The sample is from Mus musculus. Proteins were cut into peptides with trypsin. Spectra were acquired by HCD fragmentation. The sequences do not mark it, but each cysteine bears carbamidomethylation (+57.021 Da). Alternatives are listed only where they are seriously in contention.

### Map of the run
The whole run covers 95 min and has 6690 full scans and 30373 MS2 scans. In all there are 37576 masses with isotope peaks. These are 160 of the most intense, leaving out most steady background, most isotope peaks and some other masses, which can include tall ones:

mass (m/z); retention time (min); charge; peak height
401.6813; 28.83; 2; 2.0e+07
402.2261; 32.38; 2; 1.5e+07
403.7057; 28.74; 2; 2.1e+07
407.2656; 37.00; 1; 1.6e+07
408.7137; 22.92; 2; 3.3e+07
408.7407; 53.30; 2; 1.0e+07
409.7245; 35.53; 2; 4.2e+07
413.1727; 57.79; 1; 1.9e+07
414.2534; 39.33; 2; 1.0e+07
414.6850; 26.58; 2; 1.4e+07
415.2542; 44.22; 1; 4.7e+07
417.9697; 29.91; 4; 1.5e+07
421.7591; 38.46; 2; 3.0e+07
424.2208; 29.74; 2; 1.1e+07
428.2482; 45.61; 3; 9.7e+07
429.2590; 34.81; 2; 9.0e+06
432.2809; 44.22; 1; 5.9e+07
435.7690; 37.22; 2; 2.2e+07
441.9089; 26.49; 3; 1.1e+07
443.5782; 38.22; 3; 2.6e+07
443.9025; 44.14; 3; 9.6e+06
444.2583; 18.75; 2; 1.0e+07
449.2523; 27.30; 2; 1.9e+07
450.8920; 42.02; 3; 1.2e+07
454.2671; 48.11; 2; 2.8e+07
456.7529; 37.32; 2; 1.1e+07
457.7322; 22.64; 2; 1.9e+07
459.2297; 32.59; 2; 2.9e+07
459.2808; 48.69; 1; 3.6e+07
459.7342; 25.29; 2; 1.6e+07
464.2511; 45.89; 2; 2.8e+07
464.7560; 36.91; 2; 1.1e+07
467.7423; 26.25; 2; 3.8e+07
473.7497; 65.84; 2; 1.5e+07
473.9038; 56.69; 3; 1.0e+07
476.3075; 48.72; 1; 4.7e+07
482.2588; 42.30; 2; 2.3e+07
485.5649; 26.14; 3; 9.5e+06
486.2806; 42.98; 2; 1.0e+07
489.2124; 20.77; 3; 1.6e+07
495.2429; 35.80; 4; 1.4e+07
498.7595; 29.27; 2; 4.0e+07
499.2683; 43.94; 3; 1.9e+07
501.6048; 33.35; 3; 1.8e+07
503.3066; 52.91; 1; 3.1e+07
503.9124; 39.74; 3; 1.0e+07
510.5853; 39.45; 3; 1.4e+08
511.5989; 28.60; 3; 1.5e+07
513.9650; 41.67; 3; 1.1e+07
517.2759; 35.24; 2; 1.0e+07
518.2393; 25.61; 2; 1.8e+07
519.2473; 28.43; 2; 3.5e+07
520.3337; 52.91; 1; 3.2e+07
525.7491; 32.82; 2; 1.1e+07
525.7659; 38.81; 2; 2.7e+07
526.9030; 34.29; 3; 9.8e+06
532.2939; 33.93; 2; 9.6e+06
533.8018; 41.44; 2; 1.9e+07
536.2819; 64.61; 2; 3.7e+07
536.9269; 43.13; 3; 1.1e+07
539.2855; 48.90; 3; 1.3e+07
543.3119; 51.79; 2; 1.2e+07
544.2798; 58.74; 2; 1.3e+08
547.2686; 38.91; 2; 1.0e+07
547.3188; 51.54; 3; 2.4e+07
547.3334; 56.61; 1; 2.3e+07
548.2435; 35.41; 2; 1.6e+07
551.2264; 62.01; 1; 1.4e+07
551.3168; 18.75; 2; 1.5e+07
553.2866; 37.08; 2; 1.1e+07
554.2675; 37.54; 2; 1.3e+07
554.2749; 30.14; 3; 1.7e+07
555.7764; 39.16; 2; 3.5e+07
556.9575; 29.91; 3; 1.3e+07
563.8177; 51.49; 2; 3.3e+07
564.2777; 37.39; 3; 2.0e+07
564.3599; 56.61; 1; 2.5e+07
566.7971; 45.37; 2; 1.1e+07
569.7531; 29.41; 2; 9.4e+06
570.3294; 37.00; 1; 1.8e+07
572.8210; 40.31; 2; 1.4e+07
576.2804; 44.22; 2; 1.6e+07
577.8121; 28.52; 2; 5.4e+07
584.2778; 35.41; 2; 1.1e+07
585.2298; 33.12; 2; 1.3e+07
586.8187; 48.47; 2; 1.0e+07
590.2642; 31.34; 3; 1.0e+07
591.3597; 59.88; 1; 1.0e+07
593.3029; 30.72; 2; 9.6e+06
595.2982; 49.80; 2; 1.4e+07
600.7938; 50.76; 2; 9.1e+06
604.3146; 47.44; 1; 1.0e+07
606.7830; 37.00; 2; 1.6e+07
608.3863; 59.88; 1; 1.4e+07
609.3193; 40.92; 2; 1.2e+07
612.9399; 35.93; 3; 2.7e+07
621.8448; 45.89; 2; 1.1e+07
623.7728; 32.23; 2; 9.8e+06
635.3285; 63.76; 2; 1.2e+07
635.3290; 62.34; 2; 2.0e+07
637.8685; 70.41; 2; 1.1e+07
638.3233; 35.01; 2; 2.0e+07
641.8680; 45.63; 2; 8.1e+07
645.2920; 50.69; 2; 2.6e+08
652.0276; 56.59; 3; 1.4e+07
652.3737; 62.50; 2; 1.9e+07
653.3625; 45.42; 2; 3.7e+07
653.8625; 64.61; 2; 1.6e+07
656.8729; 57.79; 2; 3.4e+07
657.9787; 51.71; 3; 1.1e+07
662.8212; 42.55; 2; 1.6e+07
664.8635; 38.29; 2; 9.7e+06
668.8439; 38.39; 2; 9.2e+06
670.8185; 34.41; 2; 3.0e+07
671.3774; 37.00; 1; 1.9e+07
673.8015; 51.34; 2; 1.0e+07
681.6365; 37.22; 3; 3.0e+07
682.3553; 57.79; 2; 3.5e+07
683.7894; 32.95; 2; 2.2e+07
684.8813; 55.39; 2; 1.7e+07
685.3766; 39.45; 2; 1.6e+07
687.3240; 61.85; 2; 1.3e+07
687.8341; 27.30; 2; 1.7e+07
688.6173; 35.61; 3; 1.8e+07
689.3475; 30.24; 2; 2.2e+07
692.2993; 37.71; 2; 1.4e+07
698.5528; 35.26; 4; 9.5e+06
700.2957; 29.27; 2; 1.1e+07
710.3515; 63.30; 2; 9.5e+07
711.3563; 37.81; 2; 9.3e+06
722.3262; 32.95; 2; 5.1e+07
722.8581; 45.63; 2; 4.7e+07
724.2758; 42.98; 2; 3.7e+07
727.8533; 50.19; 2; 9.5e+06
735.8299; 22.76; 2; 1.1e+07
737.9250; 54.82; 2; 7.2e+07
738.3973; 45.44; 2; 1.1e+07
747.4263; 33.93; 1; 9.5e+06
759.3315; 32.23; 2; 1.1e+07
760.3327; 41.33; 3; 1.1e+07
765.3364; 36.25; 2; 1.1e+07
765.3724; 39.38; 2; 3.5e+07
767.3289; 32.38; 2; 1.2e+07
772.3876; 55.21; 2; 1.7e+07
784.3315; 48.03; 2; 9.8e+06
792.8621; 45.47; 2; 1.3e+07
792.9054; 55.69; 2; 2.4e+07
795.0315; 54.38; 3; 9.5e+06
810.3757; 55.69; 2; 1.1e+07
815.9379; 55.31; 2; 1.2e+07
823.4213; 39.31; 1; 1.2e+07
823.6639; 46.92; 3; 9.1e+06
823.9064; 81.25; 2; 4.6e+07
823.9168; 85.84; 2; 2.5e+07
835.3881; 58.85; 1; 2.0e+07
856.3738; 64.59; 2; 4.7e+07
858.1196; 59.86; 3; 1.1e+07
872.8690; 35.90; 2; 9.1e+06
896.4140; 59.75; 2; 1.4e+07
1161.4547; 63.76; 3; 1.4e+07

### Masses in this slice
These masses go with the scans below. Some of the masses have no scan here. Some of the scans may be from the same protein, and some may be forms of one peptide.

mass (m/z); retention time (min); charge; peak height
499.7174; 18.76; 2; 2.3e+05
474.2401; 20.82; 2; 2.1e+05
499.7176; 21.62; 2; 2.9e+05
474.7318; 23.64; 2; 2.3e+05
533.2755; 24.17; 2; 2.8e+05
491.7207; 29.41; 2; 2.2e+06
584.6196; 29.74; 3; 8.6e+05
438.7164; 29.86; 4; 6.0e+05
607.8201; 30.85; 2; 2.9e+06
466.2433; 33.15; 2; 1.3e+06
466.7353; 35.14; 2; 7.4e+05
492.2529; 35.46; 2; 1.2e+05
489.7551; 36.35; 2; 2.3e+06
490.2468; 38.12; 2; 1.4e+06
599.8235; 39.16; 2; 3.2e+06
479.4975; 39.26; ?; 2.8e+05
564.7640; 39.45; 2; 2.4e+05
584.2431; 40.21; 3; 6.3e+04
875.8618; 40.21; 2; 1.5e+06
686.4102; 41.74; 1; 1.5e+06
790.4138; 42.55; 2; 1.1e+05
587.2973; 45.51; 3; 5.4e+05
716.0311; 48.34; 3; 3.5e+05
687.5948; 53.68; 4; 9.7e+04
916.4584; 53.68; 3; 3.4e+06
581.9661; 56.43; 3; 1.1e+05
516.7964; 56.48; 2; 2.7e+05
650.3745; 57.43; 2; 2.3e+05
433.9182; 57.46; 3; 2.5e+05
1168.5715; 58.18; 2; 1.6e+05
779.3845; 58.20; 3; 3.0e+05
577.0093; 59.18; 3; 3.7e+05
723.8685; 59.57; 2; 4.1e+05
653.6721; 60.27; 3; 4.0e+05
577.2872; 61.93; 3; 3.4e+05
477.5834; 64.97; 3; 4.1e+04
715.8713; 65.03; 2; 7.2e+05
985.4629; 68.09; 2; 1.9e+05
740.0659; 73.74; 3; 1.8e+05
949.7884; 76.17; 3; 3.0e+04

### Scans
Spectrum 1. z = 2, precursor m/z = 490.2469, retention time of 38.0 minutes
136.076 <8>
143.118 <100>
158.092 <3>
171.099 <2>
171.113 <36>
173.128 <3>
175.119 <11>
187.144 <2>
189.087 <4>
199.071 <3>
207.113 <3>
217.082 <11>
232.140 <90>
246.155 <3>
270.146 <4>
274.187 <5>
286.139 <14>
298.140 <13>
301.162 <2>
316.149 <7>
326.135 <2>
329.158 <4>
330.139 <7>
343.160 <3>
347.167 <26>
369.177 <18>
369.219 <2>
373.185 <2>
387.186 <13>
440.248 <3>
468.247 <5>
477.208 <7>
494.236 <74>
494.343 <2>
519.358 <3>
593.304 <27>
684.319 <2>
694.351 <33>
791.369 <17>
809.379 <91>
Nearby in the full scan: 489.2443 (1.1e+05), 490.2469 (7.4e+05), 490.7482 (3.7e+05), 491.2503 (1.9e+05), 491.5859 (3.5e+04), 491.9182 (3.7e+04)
Hits:
1) AVDTVFN[Deamidated]GR	0.99
From: EMILIN-1 (Emilin1, Q99K41)
Assigned peaks: 175.119 y1; 232.140 y2; 347.167 y3; 494.236 y4; 593.304 y5; 694.351 y6; 809.379 y7; 171.113 b2; 286.139 b3; 387.186 b4; 158.092 y1-NH3; 329.158 y3-H2O; 330.139 y3-NH3; 477.208 y4-NH3; 791.369 y7-H2O; 369.177 b4-H2O; 468.247 b5-H2O; 143.118 a2; 189.087 internal DT-CO; 199.071 internal DT-H2O; 217.082 internal DT; 298.140 internal VDT-H2O; 316.149 internal VDT

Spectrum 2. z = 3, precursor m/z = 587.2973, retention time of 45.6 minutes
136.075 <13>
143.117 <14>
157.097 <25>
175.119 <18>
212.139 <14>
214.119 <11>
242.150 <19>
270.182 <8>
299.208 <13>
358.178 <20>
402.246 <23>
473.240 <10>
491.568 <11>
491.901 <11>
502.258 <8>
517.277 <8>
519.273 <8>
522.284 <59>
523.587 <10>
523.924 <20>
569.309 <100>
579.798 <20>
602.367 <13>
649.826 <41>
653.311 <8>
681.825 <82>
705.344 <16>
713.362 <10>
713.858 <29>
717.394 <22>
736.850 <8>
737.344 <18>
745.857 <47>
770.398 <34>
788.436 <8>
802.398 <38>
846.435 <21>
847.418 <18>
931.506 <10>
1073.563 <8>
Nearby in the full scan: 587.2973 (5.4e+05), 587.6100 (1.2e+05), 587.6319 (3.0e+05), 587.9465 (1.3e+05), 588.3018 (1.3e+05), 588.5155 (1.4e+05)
Hits:
1) GVLQGM[Oxidation]N[Deamidated]GRLAEDVQR	0.99
From: EMILIN-1 (Emilin1, Q99K41)
Assigned peaks: 175.119 y1; 402.246 y3; 517.277 y4; 522.284 y9 2+; 579.798 y10 2+; 653.311 y11 2+; 681.825 y12 2+; 745.857 y13 2+; 802.398 y14 2+; 157.097 b2; 270.182 b3; 649.826 y12-CH4SO 2+; 713.858 y13-CH4SO 2+; 736.850 y13-H2O 2+; 737.344 y13-NH3 2+; 770.398 y14-CH4SO 2+; 242.150 internal LQ

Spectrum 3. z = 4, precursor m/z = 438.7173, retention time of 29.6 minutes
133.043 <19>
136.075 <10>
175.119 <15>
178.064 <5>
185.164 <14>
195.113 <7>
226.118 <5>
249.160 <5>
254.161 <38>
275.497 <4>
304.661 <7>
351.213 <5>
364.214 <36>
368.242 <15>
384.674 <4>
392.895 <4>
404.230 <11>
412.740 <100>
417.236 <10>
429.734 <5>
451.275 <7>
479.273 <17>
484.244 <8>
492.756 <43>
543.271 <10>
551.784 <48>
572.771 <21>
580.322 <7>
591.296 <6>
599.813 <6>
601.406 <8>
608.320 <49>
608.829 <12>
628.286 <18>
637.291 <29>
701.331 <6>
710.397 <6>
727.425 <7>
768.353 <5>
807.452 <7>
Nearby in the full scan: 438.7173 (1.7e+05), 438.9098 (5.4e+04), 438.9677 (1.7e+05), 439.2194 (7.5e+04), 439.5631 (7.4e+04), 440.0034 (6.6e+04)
Hits:
1) RPPQECCPPELGRR	0.99
From: EMILIN-1 (Emilin1, Q99K41)
Assigned peaks: 175.119 y1; 727.425 y6; 364.214 y6 2+; 412.740 y7 2+; 275.497 y7 3+; 492.756 y8 2+; 572.771 y9 2+; 637.291 y10 2+; 254.161 b2; 351.213 b3; 479.273 b4; 608.320 b5; 304.661 b5 2+; 768.353 b6; 384.674 b6 2+; 710.397 y6-NH3; 807.452 y7-NH3; 404.230 y7-NH3 2+; 484.244 y8-NH3 2+; 628.286 y10-H2O 2+; 591.296 b5-NH3; 451.275 a4; 580.322 a5; 195.113 internal PP; 226.118 internal PQ; 133.043 Imm-C(cam)

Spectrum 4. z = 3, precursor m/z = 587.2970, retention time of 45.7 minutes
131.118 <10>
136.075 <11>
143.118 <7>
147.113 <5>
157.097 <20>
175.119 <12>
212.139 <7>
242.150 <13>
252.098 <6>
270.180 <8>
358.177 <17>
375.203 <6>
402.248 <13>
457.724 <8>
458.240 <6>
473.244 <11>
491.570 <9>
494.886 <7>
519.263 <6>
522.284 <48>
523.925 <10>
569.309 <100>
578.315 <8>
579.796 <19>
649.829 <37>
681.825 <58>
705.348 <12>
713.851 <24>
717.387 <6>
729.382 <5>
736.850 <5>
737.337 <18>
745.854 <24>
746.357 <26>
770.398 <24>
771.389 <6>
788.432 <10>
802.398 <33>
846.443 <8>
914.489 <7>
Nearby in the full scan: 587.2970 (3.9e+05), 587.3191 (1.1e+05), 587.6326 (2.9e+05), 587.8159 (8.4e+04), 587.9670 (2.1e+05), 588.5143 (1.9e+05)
Same precursor as scan 2 and at about the same time. The peaks in common include scan 2's b3, y1, y3, y9 2+, y10 2+, y12 2+, y13 2+ and y14 2+.
Hits:
1) GVLQGM[Oxidation]N[Deamidated]GRLAEDVQR	0.90
From: EMILIN-1 (Emilin1, Q99K41)
Assigned peaks: 175.119 y1; 402.248 y3; 522.284 y9 2+; 579.796 y10 2+; 681.825 y12 2+; 745.854 y13 2+; 802.398 y14 2+; 157.097 b2; 270.180 b3; 649.829 y12-CH4SO 2+; 713.851 y13-CH4SO 2+; 736.850 y13-H2O 2+; 737.337 y13-NH3 2+; 770.398 y14-CH4SO 2+; 746.357 y13 2+ M+1

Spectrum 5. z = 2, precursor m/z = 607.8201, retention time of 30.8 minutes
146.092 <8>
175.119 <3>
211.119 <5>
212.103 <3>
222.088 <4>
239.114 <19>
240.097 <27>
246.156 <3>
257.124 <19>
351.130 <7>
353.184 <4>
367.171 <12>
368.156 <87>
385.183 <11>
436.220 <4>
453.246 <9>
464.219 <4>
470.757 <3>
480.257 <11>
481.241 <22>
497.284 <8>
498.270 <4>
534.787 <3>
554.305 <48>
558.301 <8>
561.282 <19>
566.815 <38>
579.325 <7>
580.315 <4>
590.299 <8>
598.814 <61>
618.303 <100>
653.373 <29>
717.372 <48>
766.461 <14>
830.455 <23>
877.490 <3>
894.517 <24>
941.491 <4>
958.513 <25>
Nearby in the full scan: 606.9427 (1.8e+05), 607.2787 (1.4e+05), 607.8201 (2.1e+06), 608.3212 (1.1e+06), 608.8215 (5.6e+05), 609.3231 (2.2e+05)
Hits:
1) QQQLVGPAM[Oxidation]AR	0.99
From: EMILIN-1 (Emilin1, Q99K41)
Assigned peaks: 175.119 y1; 246.156 y2; 561.282 y5; 618.303 y6; 717.372 y7; 830.455 y8; 958.513 y9; 257.124 b2; 385.183 b3; 498.270 b4; 497.284 y5-CH4SO; 554.305 y6-CH4SO; 653.373 y7-CH4SO; 766.461 y8-CH4SO; 894.517 y9-CH4SO; 941.491 y9-NH3; 239.114 b2-H2O; 240.097 b2-NH3; 367.171 b3-H2O; 368.156 b3-NH3; 480.257 b4-H2O; 481.241 b4-NH3; 579.325 b5-H2O; 580.315 b5-NH3; 598.814 p-H2O 2+

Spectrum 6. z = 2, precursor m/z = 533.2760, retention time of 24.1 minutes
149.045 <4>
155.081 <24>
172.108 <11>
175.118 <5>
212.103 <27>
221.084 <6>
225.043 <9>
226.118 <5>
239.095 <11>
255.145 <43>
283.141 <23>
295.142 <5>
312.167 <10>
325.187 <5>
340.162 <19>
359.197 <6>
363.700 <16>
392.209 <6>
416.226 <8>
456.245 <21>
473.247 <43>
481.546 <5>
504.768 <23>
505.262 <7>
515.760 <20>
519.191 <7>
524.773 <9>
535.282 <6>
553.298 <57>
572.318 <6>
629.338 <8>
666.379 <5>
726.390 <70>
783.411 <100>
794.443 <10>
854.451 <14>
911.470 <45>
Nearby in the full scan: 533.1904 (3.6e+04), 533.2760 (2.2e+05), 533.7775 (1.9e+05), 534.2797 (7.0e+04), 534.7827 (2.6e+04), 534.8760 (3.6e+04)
Hits:
1) GPGAGPGVGGPSR	0.99
From: EMILIN-1 (Emilin1, Q99K41)
Assigned peaks: 175.118 y1; 416.226 y4; 473.247 y5; 572.318 y6; 629.338 y7; 726.390 y8; 363.700 y8 2+; 783.411 y9; 392.209 y9 2+; 854.451 y10; 911.470 y11; 504.768 y12 2+; 155.081 b2; 212.103 b3; 283.141 b4; 340.162 b5; 255.145 a4; 312.167 a5; 226.118 internal PGA
Further peaks fit a co-eluting peptide: GSQGAIPPPDK (2+), giving 456.245 y4; 553.298 y5; 666.379 y6; 794.443 y8

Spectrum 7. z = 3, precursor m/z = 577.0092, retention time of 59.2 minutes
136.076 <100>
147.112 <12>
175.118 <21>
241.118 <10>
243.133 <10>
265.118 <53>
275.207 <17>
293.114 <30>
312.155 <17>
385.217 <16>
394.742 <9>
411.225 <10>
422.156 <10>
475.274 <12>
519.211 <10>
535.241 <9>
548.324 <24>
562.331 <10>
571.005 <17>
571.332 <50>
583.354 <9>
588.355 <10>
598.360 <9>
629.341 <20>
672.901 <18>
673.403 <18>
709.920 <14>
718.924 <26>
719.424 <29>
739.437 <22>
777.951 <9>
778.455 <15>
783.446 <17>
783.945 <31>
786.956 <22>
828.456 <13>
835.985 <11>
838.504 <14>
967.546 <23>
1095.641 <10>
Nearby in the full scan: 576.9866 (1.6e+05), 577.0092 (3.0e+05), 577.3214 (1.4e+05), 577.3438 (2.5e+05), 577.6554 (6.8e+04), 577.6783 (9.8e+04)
Hits:
1) RLDVVTGSLTVLSGRR	0.99
From: EMILIN-1 (Emilin1, Q99K41)
Assigned peaks: 175.118 y1; 475.274 y4; 588.355 y5; 394.742 y7 2+; 672.901 y13 2+; 786.956 y15 2+; 385.217 b3; 583.354 b5; 828.456 b8; 571.332 b11 2+; 777.951 b15 2+; 562.331 b11-H2O 2+; 571.005 p-H2O 3+; 673.403 y13 2+ M+1; 778.455 b15 2+ M+1
Further peaks fit a co-eluting peptide: YEEIVKEVSTYIKK (3+), giving 147.112 y1; 275.207 y2; 293.114 b2; 422.156 b3; 535.241 b4; 739.437 y6; 838.504 y7; 967.546 y8; 1095.641 y9

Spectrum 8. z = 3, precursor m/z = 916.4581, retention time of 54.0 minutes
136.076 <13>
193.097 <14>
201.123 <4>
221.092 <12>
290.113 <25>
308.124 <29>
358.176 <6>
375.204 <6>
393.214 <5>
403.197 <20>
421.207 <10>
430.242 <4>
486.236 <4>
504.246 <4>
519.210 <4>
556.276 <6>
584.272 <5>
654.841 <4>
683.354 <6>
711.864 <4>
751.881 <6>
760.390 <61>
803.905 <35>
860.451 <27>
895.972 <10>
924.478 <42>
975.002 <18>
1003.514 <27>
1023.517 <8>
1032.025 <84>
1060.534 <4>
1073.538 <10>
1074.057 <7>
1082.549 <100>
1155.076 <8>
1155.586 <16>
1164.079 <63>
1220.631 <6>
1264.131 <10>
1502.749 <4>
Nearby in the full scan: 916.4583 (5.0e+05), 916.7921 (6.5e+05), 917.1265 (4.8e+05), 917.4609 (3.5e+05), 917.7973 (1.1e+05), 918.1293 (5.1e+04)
Hits:
1) GYSLYTGGTGALSPGGPQAQNSPRPASR	0.99
From: EMILIN-1 (Emilin1, Q99K41)
Assigned peaks: 430.242 y4; 654.841 y12 2+; 683.354 y13 2+; 711.864 y14 2+; 760.390 y15 2+; 803.905 y16 2+; 860.451 y17 2+; 895.972 y18 2+; 924.478 y19 2+; 975.002 y20 2+; 1003.514 y21 2+; 1032.025 y22 2+; 1082.549 y23 2+; 1164.079 y24 2+; 1220.631 y25 2+; 1264.131 y26 2+; 221.092 b2; 308.124 b3; 421.207 b4; 584.272 b5; 1502.749 y15-NH3; 751.881 y15-NH3 2+; 1023.517 y22-NH3 2+; 1073.538 y23-H2O 2+; 1155.076 y24-H2O 2+; 290.113 b3-H2O; 403.197 b4-H2O; 193.097 a2; 393.214 a4; 556.276 a5; 201.123 internal SL; 136.076 Imm-Y; 1155.586 y24-H2O 2+ M+1

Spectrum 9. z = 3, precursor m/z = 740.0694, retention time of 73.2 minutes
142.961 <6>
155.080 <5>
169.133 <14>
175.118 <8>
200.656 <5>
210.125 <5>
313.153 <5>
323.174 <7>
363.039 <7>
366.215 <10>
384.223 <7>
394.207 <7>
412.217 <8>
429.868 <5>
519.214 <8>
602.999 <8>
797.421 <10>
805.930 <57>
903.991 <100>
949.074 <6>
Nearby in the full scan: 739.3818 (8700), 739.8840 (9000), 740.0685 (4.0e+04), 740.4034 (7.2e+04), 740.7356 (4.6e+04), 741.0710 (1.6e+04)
Hits:
1) ASGPVPVPSGPSEELLRQLER	0.60
From: EMILIN-1 (Emilin1, Q99K41), if the peptide is right
Assigned peaks: 175.118 y1; 805.930 y14 2+; 903.991 y16 2+; 313.153 b4; 412.217 b5; 797.421 y14-NH3 2+; 394.207 b5-H2O; 384.223 a5; 155.080 internal GP

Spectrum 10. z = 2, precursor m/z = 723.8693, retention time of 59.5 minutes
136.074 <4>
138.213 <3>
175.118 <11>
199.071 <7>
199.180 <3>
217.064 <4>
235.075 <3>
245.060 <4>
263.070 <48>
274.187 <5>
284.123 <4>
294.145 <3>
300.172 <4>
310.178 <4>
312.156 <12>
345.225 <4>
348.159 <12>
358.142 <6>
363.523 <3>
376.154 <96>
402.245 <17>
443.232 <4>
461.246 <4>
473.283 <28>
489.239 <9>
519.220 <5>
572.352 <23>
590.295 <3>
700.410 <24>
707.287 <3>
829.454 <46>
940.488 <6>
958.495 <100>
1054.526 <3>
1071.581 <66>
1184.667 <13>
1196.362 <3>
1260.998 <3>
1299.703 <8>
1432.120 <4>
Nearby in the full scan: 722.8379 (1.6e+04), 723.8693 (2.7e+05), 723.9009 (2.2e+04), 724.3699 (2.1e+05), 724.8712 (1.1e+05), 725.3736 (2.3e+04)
Hits:
1) M[Oxidation]DLLEEQVAGAVR	0.99
From: EMILIN-1 (Emilin1, Q99K41)
Assigned peaks: 175.118 y1; 274.187 y2; 345.225 y3; 402.245 y4; 473.283 y5; 572.352 y6; 700.410 y7; 829.454 y8; 958.495 y9; 1071.581 y10; 1184.667 y11; 263.070 b2; 376.154 b3; 489.239 b4; 940.488 y9-H2O; 199.071 b2-CH4SO; 245.060 b2-H2O; 312.156 b3-CH4SO; 358.142 b3-H2O; 235.075 a2; 348.159 a3; 461.246 a4

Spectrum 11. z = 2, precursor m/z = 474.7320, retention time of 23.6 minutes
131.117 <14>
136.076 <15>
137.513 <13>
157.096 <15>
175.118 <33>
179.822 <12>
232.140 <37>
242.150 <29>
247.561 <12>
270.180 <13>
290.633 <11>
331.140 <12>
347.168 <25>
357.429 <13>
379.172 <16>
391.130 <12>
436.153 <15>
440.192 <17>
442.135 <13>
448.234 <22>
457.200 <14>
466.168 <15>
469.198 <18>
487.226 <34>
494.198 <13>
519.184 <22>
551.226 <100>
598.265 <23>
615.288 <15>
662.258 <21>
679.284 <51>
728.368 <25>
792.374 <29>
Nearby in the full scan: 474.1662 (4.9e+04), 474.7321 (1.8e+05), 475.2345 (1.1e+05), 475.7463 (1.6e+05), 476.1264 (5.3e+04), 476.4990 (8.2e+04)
Relative to scan 4, the neutral mass is about 811.42 Da lighter. Shared peaks include scan 4's b2, b3 and y1.
Hits:
1) GVLQGM[Oxidation]N[Deamidated]GR	0.99
From: EMILIN-1 (Emilin1, Q99K41)
Assigned peaks: 175.118 y1; 232.140 y2; 347.168 y3; 494.198 y4; 551.226 y5; 679.284 y6; 792.374 y7; 157.096 b2; 270.180 b3; 487.226 y5-CH4SO; 615.288 y6-CH4SO; 662.258 y6-NH3; 728.368 y7-CH4SO; 242.150 internal LQ

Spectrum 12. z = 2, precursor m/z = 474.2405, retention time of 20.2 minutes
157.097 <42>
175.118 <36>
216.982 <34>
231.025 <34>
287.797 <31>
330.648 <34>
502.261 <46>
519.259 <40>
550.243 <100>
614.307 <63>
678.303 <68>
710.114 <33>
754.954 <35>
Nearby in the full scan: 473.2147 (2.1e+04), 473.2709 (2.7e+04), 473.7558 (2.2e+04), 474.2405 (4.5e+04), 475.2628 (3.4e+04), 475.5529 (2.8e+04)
Compared with scan 11, the neutral mass is about 0.98 Da lighter. Recurring here: that scan's b2 and y1. Shifted by that mass: scan 11's y5 to 550.243, y6 to 678.303.
Hits:
1) GVLQGM[Oxidation]NGR	0.99
From: EMILIN-1 (Emilin1, Q99K41)
Assigned peaks: 175.118 y1; 550.243 y5; 678.303 y6; 157.097 b2

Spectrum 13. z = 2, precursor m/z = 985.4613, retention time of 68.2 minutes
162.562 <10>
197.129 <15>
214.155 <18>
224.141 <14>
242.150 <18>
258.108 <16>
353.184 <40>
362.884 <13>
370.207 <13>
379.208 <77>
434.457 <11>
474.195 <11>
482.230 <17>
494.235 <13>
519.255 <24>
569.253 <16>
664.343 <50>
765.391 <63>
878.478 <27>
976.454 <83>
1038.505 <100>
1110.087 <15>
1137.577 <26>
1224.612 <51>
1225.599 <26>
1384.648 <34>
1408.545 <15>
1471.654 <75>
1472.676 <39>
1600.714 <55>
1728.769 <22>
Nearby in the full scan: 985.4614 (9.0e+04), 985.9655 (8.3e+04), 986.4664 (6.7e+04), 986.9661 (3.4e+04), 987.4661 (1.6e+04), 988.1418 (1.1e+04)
Hits:
1) QLQESCSVCLTGLDGFR	0.99
From: EMILIN-1 (Emilin1, Q99K41)
Assigned peaks: 379.208 y3; 494.235 y4; 664.343 y6; 765.391 y7; 878.478 y8; 1038.505 y9; 1137.577 y10; 1224.612 y11; 1384.648 y12; 1471.654 y13; 1600.714 y14; 1728.769 y15; 242.150 b2; 370.207 b3; 224.141 b2-H2O; 353.184 b3-NH3; 482.230 b4-NH3; 569.253 b5-NH3; 214.155 a2; 976.454 p-H2O 2+; 258.108 internal QE

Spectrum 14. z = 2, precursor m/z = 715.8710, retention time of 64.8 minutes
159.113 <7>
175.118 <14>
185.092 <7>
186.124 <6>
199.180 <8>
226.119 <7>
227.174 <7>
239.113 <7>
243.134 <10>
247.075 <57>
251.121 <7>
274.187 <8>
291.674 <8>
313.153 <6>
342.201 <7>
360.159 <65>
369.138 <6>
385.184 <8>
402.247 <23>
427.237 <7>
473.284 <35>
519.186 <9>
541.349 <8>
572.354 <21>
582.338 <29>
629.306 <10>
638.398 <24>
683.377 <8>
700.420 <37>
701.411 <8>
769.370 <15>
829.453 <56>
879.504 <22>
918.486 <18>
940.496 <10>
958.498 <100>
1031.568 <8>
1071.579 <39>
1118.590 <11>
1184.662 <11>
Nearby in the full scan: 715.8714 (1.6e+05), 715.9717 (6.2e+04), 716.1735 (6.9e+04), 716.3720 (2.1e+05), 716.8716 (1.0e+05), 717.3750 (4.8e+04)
Against scan 10, the neutral mass is about 16.00 Da lighter. Recurring here: scan 10's y4, y5, y6, y7, y8, y9, y10 and y11. Shifted by that mass: scan 10's b2 to 247.075, b3 to 360.159.
Hits:
1) MDLLEEQVAGAVR	0.99
From: EMILIN-1 (Emilin1, Q99K41)
Assigned peaks: 175.118 y1; 274.187 y2; 402.247 y4; 473.284 y5; 572.354 y6; 700.420 y7; 829.453 y8; 958.498 y9; 1071.579 y10; 1184.662 y11; 247.075 b2; 360.159 b3; 683.377 y7-NH3; 342.201 y7-NH3 2+; 940.496 y9-H2O; 199.180 internal LL-CO; 227.174 internal LL; 243.134 internal LE

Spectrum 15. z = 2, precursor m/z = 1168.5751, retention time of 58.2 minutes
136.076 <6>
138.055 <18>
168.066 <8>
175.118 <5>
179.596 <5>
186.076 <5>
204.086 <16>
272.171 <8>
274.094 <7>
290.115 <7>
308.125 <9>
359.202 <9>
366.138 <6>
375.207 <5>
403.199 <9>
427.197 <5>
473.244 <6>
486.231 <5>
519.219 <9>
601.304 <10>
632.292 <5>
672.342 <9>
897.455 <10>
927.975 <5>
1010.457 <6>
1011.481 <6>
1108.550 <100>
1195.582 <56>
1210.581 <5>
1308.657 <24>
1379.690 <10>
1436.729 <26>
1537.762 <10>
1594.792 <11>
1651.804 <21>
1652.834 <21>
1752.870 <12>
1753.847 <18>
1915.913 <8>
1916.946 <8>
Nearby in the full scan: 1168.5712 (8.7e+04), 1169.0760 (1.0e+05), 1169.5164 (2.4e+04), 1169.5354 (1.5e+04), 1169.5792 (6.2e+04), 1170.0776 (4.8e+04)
Hits:
1) GYSLYTGGTGALSPGGPQAQNSPR	0.99
From: EMILIN-1 (Emilin1, Q99K41)
Assigned peaks: 175.118 y1; 272.171 y2; 359.202 y3; 473.244 y4; 601.304 y5; 672.342 y6; 897.455 y8; 1011.481 y10; 1108.550 y11; 1195.582 y12; 1308.657 y13; 1379.690 y14; 1436.729 y15; 1537.762 y16; 1594.792 y17; 1651.804 y18; 1752.870 y19; 1915.913 y20; 308.125 b3; 290.115 b3-H2O; 403.199 b4-H2O; 1010.457 b11-H2O; 1210.581 b13-H2O; 136.076 Imm-Y

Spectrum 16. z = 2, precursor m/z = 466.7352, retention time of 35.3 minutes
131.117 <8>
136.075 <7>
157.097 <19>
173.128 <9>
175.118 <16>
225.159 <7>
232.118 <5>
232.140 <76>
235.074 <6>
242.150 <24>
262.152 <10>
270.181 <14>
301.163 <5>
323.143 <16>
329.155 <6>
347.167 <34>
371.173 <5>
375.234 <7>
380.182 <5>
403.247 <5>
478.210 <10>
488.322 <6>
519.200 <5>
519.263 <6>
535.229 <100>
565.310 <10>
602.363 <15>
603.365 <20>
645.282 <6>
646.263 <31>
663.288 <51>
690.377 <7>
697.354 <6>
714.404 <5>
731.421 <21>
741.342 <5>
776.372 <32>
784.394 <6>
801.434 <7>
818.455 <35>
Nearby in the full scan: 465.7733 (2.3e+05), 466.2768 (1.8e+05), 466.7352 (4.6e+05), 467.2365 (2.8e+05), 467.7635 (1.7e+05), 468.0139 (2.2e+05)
Compared with scan 11, the neutral mass is about 15.99 Da lighter. Shared peaks include that scan's b2, b3, y1, y2 and y3. Moved by the same mass: scan 11's y4 to 478.210, y5 to 535.229, y6 to 663.288, y7 to 776.372.
Hits:
1) GVLQGMN[Deamidated]GR	0.99
From: EMILIN-1 (Emilin1, Q99K41)
Assigned peaks: 175.118 y1; 232.140 y2; 347.167 y3; 478.210 y4; 535.229 y5; 663.288 y6; 776.372 y7; 157.097 b2; 270.181 b3; 329.155 y3-H2O; 646.263 y6-NH3; 242.150 internal LQ

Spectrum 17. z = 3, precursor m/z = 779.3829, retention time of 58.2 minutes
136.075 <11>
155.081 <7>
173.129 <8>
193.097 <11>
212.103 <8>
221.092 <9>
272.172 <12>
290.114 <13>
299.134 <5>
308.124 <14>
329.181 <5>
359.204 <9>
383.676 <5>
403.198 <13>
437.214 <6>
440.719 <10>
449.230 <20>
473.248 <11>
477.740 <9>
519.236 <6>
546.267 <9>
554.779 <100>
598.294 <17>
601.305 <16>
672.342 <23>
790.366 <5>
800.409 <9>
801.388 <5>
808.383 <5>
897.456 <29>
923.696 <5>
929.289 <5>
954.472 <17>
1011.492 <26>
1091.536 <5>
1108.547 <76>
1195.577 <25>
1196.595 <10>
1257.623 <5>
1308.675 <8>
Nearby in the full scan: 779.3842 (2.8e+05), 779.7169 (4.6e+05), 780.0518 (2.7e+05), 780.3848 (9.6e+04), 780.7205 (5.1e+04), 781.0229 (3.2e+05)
Same neutral mass as scan 15, at another charge and at about the same time. Recurring here: scan 15's y4, y5, y6, y8, y10, y11, y12 and y13.
Hits:
1) GYSLYTGGTGALSPGGPQAQNSPR	0.99
From: EMILIN-1 (Emilin1, Q99K41)
Assigned peaks: 272.172 y2; 359.204 y3; 473.248 y4; 601.305 y5; 672.342 y6; 800.409 y7; 897.456 y8; 449.230 y8 2+; 954.472 y9; 477.740 y9 2+; 1011.492 y10; 1108.547 y11; 554.779 y11 2+; 1195.577 y12; 598.294 y12 2+; 1308.675 y13; 221.092 b2; 308.124 b3; 440.719 y8-NH3 2+; 546.267 y11-NH3 2+; 290.114 b3-H2O; 403.198 b4-H2O; 193.097 a2; 155.081 internal PG; 212.103 internal PGG; 299.134 internal NSP; 329.181 internal GALS; 437.214 internal PGGPQ; 136.075 Imm-Y

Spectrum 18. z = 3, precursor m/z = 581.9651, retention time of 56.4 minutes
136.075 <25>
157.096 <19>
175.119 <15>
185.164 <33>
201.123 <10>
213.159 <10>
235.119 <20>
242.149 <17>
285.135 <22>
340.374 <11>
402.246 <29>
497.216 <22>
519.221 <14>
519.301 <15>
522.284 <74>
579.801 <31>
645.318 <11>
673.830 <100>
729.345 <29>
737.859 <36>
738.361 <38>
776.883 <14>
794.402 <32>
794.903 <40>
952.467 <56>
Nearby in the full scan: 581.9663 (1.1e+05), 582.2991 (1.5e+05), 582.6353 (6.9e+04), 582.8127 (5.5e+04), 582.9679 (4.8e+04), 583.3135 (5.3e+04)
Against scan 4, this peptide measures about 16.00 Da lighter. Shared peaks include that scan's b2, y1, y3, y9 2+ and y10 2+. Moved by the same mass, divided by the ion's charge: scan 4's y12 2+ to 673.830, y13 2+ to 737.859, y14 2+ to 794.402.
Hits:
1) GVLQGMN[Deamidated]GRLAEDVQR	0.99
From: EMILIN-1 (Emilin1, Q99K41)
Assigned peaks: 175.119 y1; 402.246 y3; 522.284 y9 2+; 579.801 y10 2+; 645.318 y11 2+; 673.830 y12 2+; 737.859 y13 2+; 794.402 y14 2+; 157.096 b2; 729.345 y13-NH3 2+; 776.883 b15-NH3 2+; 185.164 internal VL-CO; 213.159 internal VL; 242.149 internal LQ; 738.361 y13 2+ M+1; 794.903 y14 2+ M+1

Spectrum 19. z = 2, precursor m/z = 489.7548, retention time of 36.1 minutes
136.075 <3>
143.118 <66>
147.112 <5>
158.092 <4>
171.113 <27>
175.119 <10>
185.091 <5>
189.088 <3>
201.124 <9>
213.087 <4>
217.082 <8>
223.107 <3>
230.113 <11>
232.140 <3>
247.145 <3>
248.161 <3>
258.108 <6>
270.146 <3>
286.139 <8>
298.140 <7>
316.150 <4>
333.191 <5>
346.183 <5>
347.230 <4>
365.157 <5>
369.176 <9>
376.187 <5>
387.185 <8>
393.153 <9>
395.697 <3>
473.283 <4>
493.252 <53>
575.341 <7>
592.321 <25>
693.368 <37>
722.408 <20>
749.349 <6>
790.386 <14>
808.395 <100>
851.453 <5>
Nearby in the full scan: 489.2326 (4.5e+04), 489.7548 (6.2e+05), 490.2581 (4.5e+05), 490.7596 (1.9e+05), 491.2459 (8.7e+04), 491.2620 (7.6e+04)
Relative to scan 1, the neutral mass is about 0.98 Da lighter. Shared peaks include scan 1's b2, b3, b4, y1 and y2. Shifted by that mass: scan 1's y3 to 346.183, y4 to 493.252, y5 to 592.321, y6 to 693.368, y7 to 808.395.
Hits:
1) AVDTVFNGR	0.99
From: EMILIN-1 (Emilin1, Q99K41)
Assigned peaks: 175.119 y1; 232.140 y2; 346.183 y3; 493.252 y4; 592.321 y5; 693.368 y6; 808.395 y7; 171.113 b2; 286.139 b3; 387.185 b4; 158.092 y1-NH3; 790.386 y7-H2O; 395.697 y7-H2O 2+; 369.176 b4-H2O; 143.118 a2; 189.088 internal DT-CO; 201.124 internal TV; 217.082 internal DT; 247.145 internal VF; 298.140 internal VDT-H2O; 316.150 internal VDT

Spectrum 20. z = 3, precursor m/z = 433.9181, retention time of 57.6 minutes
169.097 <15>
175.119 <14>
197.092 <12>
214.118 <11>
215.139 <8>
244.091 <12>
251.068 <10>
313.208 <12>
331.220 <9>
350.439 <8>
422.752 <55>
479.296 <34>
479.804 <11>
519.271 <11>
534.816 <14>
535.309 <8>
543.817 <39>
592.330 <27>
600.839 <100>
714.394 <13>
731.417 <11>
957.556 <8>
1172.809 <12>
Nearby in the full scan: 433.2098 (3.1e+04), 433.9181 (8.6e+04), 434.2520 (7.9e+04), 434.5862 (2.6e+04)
Hits:
1) VNEILSALERR	0.99
From: EMILIN-1 (Emilin1, Q99K41)
Assigned peaks: 175.119 y1; 331.220 y2; 731.417 y6; 422.752 y7 2+; 479.296 y8 2+; 543.817 y9 2+; 600.839 y10 2+; 214.118 b2; 313.208 y2-H2O; 714.394 y6-NH3; 534.816 y9-H2O 2+; 535.309 y9-NH3 2+; 592.330 y10-NH3 2+; 197.092 b2-NH3; 244.091 internal NE

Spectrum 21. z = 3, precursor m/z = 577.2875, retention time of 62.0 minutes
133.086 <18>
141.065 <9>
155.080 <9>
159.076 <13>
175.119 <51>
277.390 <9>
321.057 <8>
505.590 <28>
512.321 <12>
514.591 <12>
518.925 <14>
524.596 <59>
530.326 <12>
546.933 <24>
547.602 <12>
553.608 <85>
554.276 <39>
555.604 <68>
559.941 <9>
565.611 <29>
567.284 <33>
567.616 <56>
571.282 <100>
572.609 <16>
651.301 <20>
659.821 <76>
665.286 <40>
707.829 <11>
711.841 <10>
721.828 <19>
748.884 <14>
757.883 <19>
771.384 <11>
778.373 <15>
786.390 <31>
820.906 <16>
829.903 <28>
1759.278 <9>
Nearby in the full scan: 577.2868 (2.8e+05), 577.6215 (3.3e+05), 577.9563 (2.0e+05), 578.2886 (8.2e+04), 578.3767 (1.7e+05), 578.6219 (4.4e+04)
Hits:
1) ASGPVPVPSGPSEELLR with a calcium ion in place of two protons (+37.947 Da) (unlocalised)	0.40
From: EMILIN-1 (Emilin1, Q99K41), if the peptide is right
Assigned peaks: 175.119 y1; 530.326 y4; 659.821 y12 2+; 757.883 y14 2+; 505.590 y14 3+; 786.390 y15 2+; 524.596 y15 3+; 829.903 y16 2+; 553.608 y16 3+; 159.076 b2; 512.321 y4-H2O; 651.301 y12-NH3 2+; 748.884 y14-H2O 2+; 820.906 y16-H2O 2+; 141.065 b2-H2O; 571.282 p-H2O 3+

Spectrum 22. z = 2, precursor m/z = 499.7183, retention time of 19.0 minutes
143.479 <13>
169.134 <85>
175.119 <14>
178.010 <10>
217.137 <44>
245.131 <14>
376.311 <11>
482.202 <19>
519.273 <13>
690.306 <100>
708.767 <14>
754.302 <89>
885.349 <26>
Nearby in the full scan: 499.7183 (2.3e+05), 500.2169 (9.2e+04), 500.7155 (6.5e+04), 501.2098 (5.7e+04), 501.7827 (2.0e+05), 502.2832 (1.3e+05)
Hits:
1) LMSSM[Oxidation]EER	0.90
From: EMILIN-1 (Emilin1, Q99K41)
Assigned peaks: 175.119 y1; 754.302 y6; 885.349 y7; 245.131 b2; 690.306 y6-CH4SO; 217.137 a2

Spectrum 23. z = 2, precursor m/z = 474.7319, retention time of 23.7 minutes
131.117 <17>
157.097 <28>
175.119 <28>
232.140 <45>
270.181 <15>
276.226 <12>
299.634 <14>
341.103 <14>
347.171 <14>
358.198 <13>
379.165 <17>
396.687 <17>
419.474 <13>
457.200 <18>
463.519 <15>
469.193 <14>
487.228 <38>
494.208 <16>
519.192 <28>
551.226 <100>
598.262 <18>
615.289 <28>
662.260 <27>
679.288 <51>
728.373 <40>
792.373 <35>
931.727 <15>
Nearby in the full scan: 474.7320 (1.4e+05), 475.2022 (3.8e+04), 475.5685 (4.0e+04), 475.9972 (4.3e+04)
The same precursor as scan 11 and at about the same time. Recurring here: that scan's b3, y1, y2, y3, y4, y5, y6 and y7.
Hits:
1) GVLQGM[Oxidation]N[Deamidated]GR	0.99
From: EMILIN-1 (Emilin1, Q99K41)
Assigned peaks: 175.119 y1; 232.140 y2; 347.171 y3; 494.208 y4; 551.226 y5; 679.288 y6; 792.373 y7; 396.687 y7 2+; 157.097 b2; 270.181 b3; 487.228 y5-CH4SO; 615.289 y6-CH4SO; 662.260 y6-NH3; 728.373 y7-CH4SO

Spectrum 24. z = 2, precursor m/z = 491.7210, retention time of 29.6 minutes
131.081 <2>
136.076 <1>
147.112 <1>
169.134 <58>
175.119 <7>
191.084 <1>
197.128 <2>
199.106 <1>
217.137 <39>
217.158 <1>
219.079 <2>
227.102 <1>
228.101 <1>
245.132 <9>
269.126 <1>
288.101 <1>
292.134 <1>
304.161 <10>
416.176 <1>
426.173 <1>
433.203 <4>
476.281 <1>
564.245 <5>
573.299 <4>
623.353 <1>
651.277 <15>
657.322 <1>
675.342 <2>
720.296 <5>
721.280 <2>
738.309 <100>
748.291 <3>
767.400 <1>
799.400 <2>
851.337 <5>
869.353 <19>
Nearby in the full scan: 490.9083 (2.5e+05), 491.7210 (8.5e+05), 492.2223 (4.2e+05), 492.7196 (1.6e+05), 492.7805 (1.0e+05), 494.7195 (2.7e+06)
Compared with scan 22, the neutral mass is about 15.99 Da lighter. Recurring here: scan 22's b2 and y1. Moved by the same mass: scan 22's y6 to 738.309, y7 to 869.353.
Hits:
1) LMSSMEER	0.99
From: EMILIN-1 (Emilin1, Q99K41)
Assigned peaks: 175.119 y1; 304.161 y2; 433.203 y3; 564.245 y4; 651.277 y5; 738.309 y6; 869.353 y7; 245.132 b2; 416.176 y3-NH3; 720.296 y6-H2O; 721.280 y6-NH3; 851.337 y7-H2O; 426.173 y7-H2O 2+; 217.137 a2; 191.084 internal MS-CO; 219.079 internal MS

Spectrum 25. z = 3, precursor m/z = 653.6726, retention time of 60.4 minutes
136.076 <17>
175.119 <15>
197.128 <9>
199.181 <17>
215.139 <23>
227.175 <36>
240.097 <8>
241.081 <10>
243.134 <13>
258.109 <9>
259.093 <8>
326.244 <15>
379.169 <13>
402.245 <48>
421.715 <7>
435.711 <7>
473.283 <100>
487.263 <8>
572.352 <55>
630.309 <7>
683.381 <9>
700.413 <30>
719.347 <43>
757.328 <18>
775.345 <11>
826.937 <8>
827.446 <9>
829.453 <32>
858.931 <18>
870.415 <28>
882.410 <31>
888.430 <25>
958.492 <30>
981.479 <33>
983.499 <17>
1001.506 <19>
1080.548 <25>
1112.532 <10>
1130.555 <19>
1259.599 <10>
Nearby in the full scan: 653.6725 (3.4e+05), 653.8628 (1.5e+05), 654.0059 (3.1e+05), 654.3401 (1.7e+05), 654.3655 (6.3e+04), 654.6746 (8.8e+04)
Compared with scan 10, the neutral mass is about 512.27 Da heavier. Recurring here: scan 10's y1, y4, y5, y6, y7, y8 and y9. Moved by the same mass: that scan's b2 to 775.345 (b7 here), b3 to 888.430 (b8 here), b4 to 1001.506 (b9 here).
Hits:
1) ELGGRM[Oxidation]DLLEEQVAGAVR	0.99
From: EMILIN-1 (Emilin1, Q99K41)
Assigned peaks: 175.119 y1; 402.245 y4; 473.283 y5; 572.352 y6; 700.413 y7; 829.453 y8; 958.492 y9; 858.931 y16 2+; 243.134 b2; 775.345 b7; 888.430 b8; 1001.506 b9; 1130.555 b10; 1259.599 b11; 630.309 b11 2+; 683.381 y7-NH3; 826.937 y16-CH4SO 2+; 757.328 b7-H2O; 379.169 b7-H2O 2+; 870.415 b8-H2O; 435.711 b8-H2O 2+; 983.499 b9-H2O; 1112.532 b10-H2O; 215.139 a2; 199.181 internal LL-CO; 227.175 internal LL; 240.097 internal EQ-H2O; 241.081 internal EE-H2O; 258.109 internal EQ; 259.093 internal EE; 827.446 y16-CH4SO 2+ M+1

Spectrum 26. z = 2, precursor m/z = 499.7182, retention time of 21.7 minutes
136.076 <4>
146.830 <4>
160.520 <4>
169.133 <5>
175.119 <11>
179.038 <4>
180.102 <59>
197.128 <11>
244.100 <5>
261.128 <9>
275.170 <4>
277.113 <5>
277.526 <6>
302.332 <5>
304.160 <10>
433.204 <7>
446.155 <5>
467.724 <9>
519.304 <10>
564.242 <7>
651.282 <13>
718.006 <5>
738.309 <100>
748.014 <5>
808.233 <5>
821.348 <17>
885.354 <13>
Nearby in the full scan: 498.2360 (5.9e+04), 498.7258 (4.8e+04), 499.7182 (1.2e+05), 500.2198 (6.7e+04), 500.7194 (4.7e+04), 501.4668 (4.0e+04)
Against scan 24, this peptide measures about 15.99 Da heavier. Shared peaks include scan 24's y1, y2, y3, y4, y5 and y6. Shifted by that mass: that scan's b2 to 261.128, y7 to 885.354.
Hits:
1) LM[Oxidation]SSMEER	0.99
From: EMILIN-1 (Emilin1, Q99K41)
Assigned peaks: 175.119 y1; 304.160 y2; 433.204 y3; 564.242 y4; 651.282 y5; 738.309 y6; 885.354 y7; 261.128 b2; 821.348 y7-CH4SO; 197.128 b2-CH4SO

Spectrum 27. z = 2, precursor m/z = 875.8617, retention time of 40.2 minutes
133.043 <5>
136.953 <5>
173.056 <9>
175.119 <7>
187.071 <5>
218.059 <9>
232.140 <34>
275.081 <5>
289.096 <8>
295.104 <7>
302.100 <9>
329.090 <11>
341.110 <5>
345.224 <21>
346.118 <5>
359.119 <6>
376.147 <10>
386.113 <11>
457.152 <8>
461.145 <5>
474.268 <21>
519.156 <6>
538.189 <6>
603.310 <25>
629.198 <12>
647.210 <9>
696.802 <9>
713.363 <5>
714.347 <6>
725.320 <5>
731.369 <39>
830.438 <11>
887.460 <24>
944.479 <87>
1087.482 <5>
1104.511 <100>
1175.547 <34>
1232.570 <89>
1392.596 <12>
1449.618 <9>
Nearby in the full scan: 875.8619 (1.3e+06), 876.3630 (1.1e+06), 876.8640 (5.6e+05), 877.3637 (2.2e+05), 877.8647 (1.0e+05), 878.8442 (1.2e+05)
Hits:
1) GDEGCGACGGVQEELGR	0.99
From: EMILIN-1 (Emilin1, Q99K41)
Assigned peaks: 175.119 y1; 232.140 y2; 345.224 y3; 474.268 y4; 603.310 y5; 731.369 y6; 830.438 y7; 887.460 y8; 944.479 y9; 1104.511 y10; 1175.547 y11; 1232.570 y12; 1392.596 y13; 696.802 y13 2+; 1449.618 y14; 725.320 y14 2+; 173.056 b2; 302.100 b3; 359.119 b4; 647.210 b7; 713.363 y6-H2O; 714.347 y6-NH3; 1087.482 y10-NH3; 341.110 b4-H2O; 629.198 b7-H2O; 187.071 internal EG; 218.059 internal GC; 275.081 internal GCG; 289.096 internal CGA; 346.118 internal GCGA; 133.043 Imm-C(cam)

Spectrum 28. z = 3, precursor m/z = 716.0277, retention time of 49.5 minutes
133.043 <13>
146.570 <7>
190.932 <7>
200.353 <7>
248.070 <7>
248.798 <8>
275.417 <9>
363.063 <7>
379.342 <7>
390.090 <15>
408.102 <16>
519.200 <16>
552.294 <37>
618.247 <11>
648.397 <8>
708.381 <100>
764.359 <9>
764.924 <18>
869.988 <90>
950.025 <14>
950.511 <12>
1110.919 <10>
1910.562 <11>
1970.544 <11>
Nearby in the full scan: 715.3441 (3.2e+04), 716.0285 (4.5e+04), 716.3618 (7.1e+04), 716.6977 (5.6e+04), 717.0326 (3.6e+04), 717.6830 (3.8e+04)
Hits:
1) CSCPLLPPRGPGAGPGVGGPSR	0.60
From: EMILIN-1 (Emilin1, Q99K41), if the peptide is right
Assigned peaks: 708.381 y16 2+; 764.924 y17 2+; 869.988 y19 2+; 248.070 b2; 408.102 b3; 618.247 b5; 390.090 b3-H2O; 133.043 a1

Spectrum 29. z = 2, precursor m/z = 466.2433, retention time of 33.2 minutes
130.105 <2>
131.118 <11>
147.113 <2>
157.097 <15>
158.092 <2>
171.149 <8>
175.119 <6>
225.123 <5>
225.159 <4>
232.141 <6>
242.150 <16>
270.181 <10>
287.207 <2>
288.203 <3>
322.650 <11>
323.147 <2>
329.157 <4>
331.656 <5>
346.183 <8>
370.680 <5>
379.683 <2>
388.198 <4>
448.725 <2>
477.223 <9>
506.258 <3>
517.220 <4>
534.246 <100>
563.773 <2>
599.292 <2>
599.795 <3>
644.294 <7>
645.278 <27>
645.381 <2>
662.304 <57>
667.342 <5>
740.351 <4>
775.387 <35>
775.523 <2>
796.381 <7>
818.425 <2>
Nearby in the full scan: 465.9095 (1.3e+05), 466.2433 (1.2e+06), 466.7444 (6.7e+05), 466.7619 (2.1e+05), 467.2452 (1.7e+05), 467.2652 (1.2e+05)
Against scan 16, the neutral mass is about 0.98 Da lighter. Recurring here: scan 16's b2, b3, y1 and y2. Moved by the same mass: that scan's y3 to 346.183, y4 to 477.223, y5 to 534.246, y6 to 662.304, y7 to 775.387.
Hits:
1) GVLQGMNGR	0.99
From: EMILIN-1 (Emilin1, Q99K41)
Assigned peaks: 175.119 y1; 232.141 y2; 346.183 y3; 477.223 y4; 534.246 y5; 662.304 y6; 331.656 y6 2+; 775.387 y7; 388.198 y7 2+; 157.097 b2; 270.181 b3; 158.092 y1-NH3; 329.157 y3-NH3; 517.220 y5-NH3; 645.278 y6-NH3; 379.683 y7-NH3 2+; 242.150 internal LQ

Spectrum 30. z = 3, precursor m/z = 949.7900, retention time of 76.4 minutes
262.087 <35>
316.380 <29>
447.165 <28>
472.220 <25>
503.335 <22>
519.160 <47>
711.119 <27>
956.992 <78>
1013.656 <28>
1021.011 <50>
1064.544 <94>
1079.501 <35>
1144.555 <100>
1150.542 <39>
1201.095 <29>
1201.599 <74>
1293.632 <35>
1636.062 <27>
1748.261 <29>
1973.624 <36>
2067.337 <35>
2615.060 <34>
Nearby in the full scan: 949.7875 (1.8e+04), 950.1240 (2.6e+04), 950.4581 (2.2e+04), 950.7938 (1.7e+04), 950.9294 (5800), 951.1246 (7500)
Hits:
1) TCGQICSGAPGEQDSRVNEILSALER	0.60
From: EMILIN-1 (Emilin1, Q99K41), if the peptide is right
Assigned peaks: 956.992 y17 2+; 1021.011 y19 2+; 1064.544 y20 2+; 1144.555 y21 2+; 1201.095 y22 2+; 1293.632 y24 2+; 262.087 b2; 447.165 b4; 1201.599 y22 2+ M+1

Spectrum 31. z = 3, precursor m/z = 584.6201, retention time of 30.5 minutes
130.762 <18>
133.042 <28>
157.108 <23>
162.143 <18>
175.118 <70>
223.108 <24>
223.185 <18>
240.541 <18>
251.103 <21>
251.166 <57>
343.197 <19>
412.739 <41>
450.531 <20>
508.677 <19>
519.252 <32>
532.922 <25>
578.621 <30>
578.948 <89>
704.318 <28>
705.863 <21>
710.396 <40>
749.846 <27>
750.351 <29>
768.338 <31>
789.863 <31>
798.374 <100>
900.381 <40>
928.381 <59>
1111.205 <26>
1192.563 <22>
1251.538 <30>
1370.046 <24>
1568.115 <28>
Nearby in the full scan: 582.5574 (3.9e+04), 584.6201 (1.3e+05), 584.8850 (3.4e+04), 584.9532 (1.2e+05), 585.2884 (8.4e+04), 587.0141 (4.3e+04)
The same neutral mass as scan 3, at another charge. Shared peaks include scan 3's b6, y1 and y7 2+.
Hits:
1) RPPQECCPPELGRR	0.90
From: EMILIN-1 (Emilin1, Q99K41)
Assigned peaks: 175.118 y1; 251.166 y4 2+; 412.739 y7 2+; 749.846 y12 2+; 798.374 y13 2+; 768.338 b6; 928.381 b7; 157.108 y1-H2O; 710.396 y6-NH3; 789.863 y13-NH3 2+; 900.381 a7; 578.621 p-H2O 3+; 578.948 p-NH3 3+; 133.042 Imm-C(cam); 750.351 y12 2+ M+1

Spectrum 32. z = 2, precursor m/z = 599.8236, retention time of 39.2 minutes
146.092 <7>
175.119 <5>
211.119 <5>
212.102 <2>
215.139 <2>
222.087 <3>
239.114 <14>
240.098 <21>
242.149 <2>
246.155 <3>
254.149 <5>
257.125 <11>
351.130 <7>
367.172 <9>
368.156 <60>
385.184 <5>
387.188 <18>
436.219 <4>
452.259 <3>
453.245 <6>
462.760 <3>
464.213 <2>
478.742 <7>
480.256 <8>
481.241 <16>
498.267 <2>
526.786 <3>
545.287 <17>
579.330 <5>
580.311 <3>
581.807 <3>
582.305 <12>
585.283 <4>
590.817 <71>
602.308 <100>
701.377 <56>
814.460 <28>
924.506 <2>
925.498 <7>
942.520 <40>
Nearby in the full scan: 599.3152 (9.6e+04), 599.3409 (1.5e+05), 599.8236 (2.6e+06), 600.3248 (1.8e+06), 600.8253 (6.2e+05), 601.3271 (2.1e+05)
Compared with scan 5, the neutral mass is about 15.99 Da lighter. Recurring here: that scan's b2, b3, b4, y1 and y2. Moved by the same mass: scan 5's y5 to 545.287, y6 to 602.308, y7 to 701.377, y8 to 814.460, y9 to 942.520.
Hits:
1) QQQLVGPAMAR	0.99
From: EMILIN-1 (Emilin1, Q99K41)
Assigned peaks: 175.119 y1; 246.155 y2; 545.287 y5; 602.308 y6; 701.377 y7; 814.460 y8; 942.520 y9; 257.125 b2; 385.184 b3; 498.267 b4; 585.283 y6-NH3; 925.498 y9-NH3; 239.114 b2-H2O; 240.098 b2-NH3; 367.172 b3-H2O; 368.156 b3-NH3; 480.256 b4-H2O; 481.241 b4-NH3; 579.330 b5-H2O; 580.311 b5-NH3; 590.817 p-H2O 2+; 242.149 internal QL; 254.149 internal VGP

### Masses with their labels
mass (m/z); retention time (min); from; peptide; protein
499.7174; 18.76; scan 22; LMSSM[Oxidation]EER; Emilin1
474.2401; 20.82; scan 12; GVLQGM[Oxidation]NGR; Emilin1
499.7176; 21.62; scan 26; LM[Oxidation]SSMEER; Emilin1
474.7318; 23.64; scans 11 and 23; GVLQGM[Oxidation]N[Deamidated]GR; Emilin1
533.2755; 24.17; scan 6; GPGAGPGVGGPSR; Emilin1
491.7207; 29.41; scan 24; LMSSMEER; Emilin1
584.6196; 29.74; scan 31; RPPQECCPPELGRR; Emilin1
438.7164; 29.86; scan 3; RPPQECCPPELGRR; Emilin1
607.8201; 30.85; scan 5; QQQLVGPAM[Oxidation]AR; Emilin1
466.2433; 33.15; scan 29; GVLQGMNGR; Emilin1
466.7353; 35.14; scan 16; GVLQGMN[Deamidated]GR; Emilin1
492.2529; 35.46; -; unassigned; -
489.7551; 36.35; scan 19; AVDTVFNGR; Emilin1
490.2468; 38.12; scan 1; AVDTVFN[Deamidated]GR; Emilin1
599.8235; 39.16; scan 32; QQQLVGPAMAR; Emilin1
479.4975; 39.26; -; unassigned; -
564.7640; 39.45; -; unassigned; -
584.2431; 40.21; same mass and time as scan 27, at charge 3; GDEGCGACGGVQEELGR; Emilin1
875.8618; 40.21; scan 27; GDEGCGACGGVQEELGR; Emilin1
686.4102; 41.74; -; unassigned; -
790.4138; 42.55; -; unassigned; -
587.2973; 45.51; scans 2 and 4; GVLQGM[Oxidation]N[Deamidated]GRLAEDVQR; Emilin1
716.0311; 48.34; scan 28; CSCPLLPPRGPGAGPGVGGPSR (uncertain); Emilin1, if the peptide is right
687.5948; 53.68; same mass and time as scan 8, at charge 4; GYSLYTGGTGALSPGGPQAQNSPRPASR; Emilin1
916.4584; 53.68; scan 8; GYSLYTGGTGALSPGGPQAQNSPRPASR; Emilin1
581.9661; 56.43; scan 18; GVLQGMN[Deamidated]GRLAEDVQR; Emilin1
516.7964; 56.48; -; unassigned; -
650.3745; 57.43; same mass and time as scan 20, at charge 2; VNEILSALERR; Emilin1
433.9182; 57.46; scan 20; VNEILSALERR; Emilin1
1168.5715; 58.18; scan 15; GYSLYTGGTGALSPGGPQAQNSPR; Emilin1
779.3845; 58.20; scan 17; GYSLYTGGTGALSPGGPQAQNSPR; Emilin1
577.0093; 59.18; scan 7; RLDVVTGSLTVLSGRR; Emilin1
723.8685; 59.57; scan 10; M[Oxidation]DLLEEQVAGAVR; Emilin1
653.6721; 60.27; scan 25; ELGGRM[Oxidation]DLLEEQVAGAVR; Emilin1
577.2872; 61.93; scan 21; ASGPVPVPSGPSEELLR and a calcium ion in place of two protons (+37.947 Da), position not fixed by the fragments (only a guess); Emilin1, if the peptide is right
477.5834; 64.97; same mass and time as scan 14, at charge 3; MDLLEEQVAGAVR; Emilin1
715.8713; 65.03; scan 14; MDLLEEQVAGAVR; Emilin1
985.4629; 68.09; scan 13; QLQESCSVCLTGLDGFR; Emilin1
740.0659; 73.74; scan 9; ASGPVPVPSGPSEELLRQLER (uncertain); Emilin1, if the peptide is right
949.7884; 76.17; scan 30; TCGQICSGAPGEQDSRVNEILSALER (uncertain); Emilin1, if the peptide is right

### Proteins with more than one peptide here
- Scans 1, 2, 3, 4, 5, 6, 7, 8, 10, 11, 12, 13, 14, 15, 16, 17, 18, 19, 20, 22, 23, 24, 25, 26, 27, 29, 31 and 32: 15 peptides of EMILIN-1 (Emilin1, Q99K41). These scans cover residues 28-55, 199-223, 298-314, 330-362, 369-384, 460-477, 494-504, 579-595 and 612-624 of its 1017 residues. Scans 9, 21, 28 and 30 may belong here too.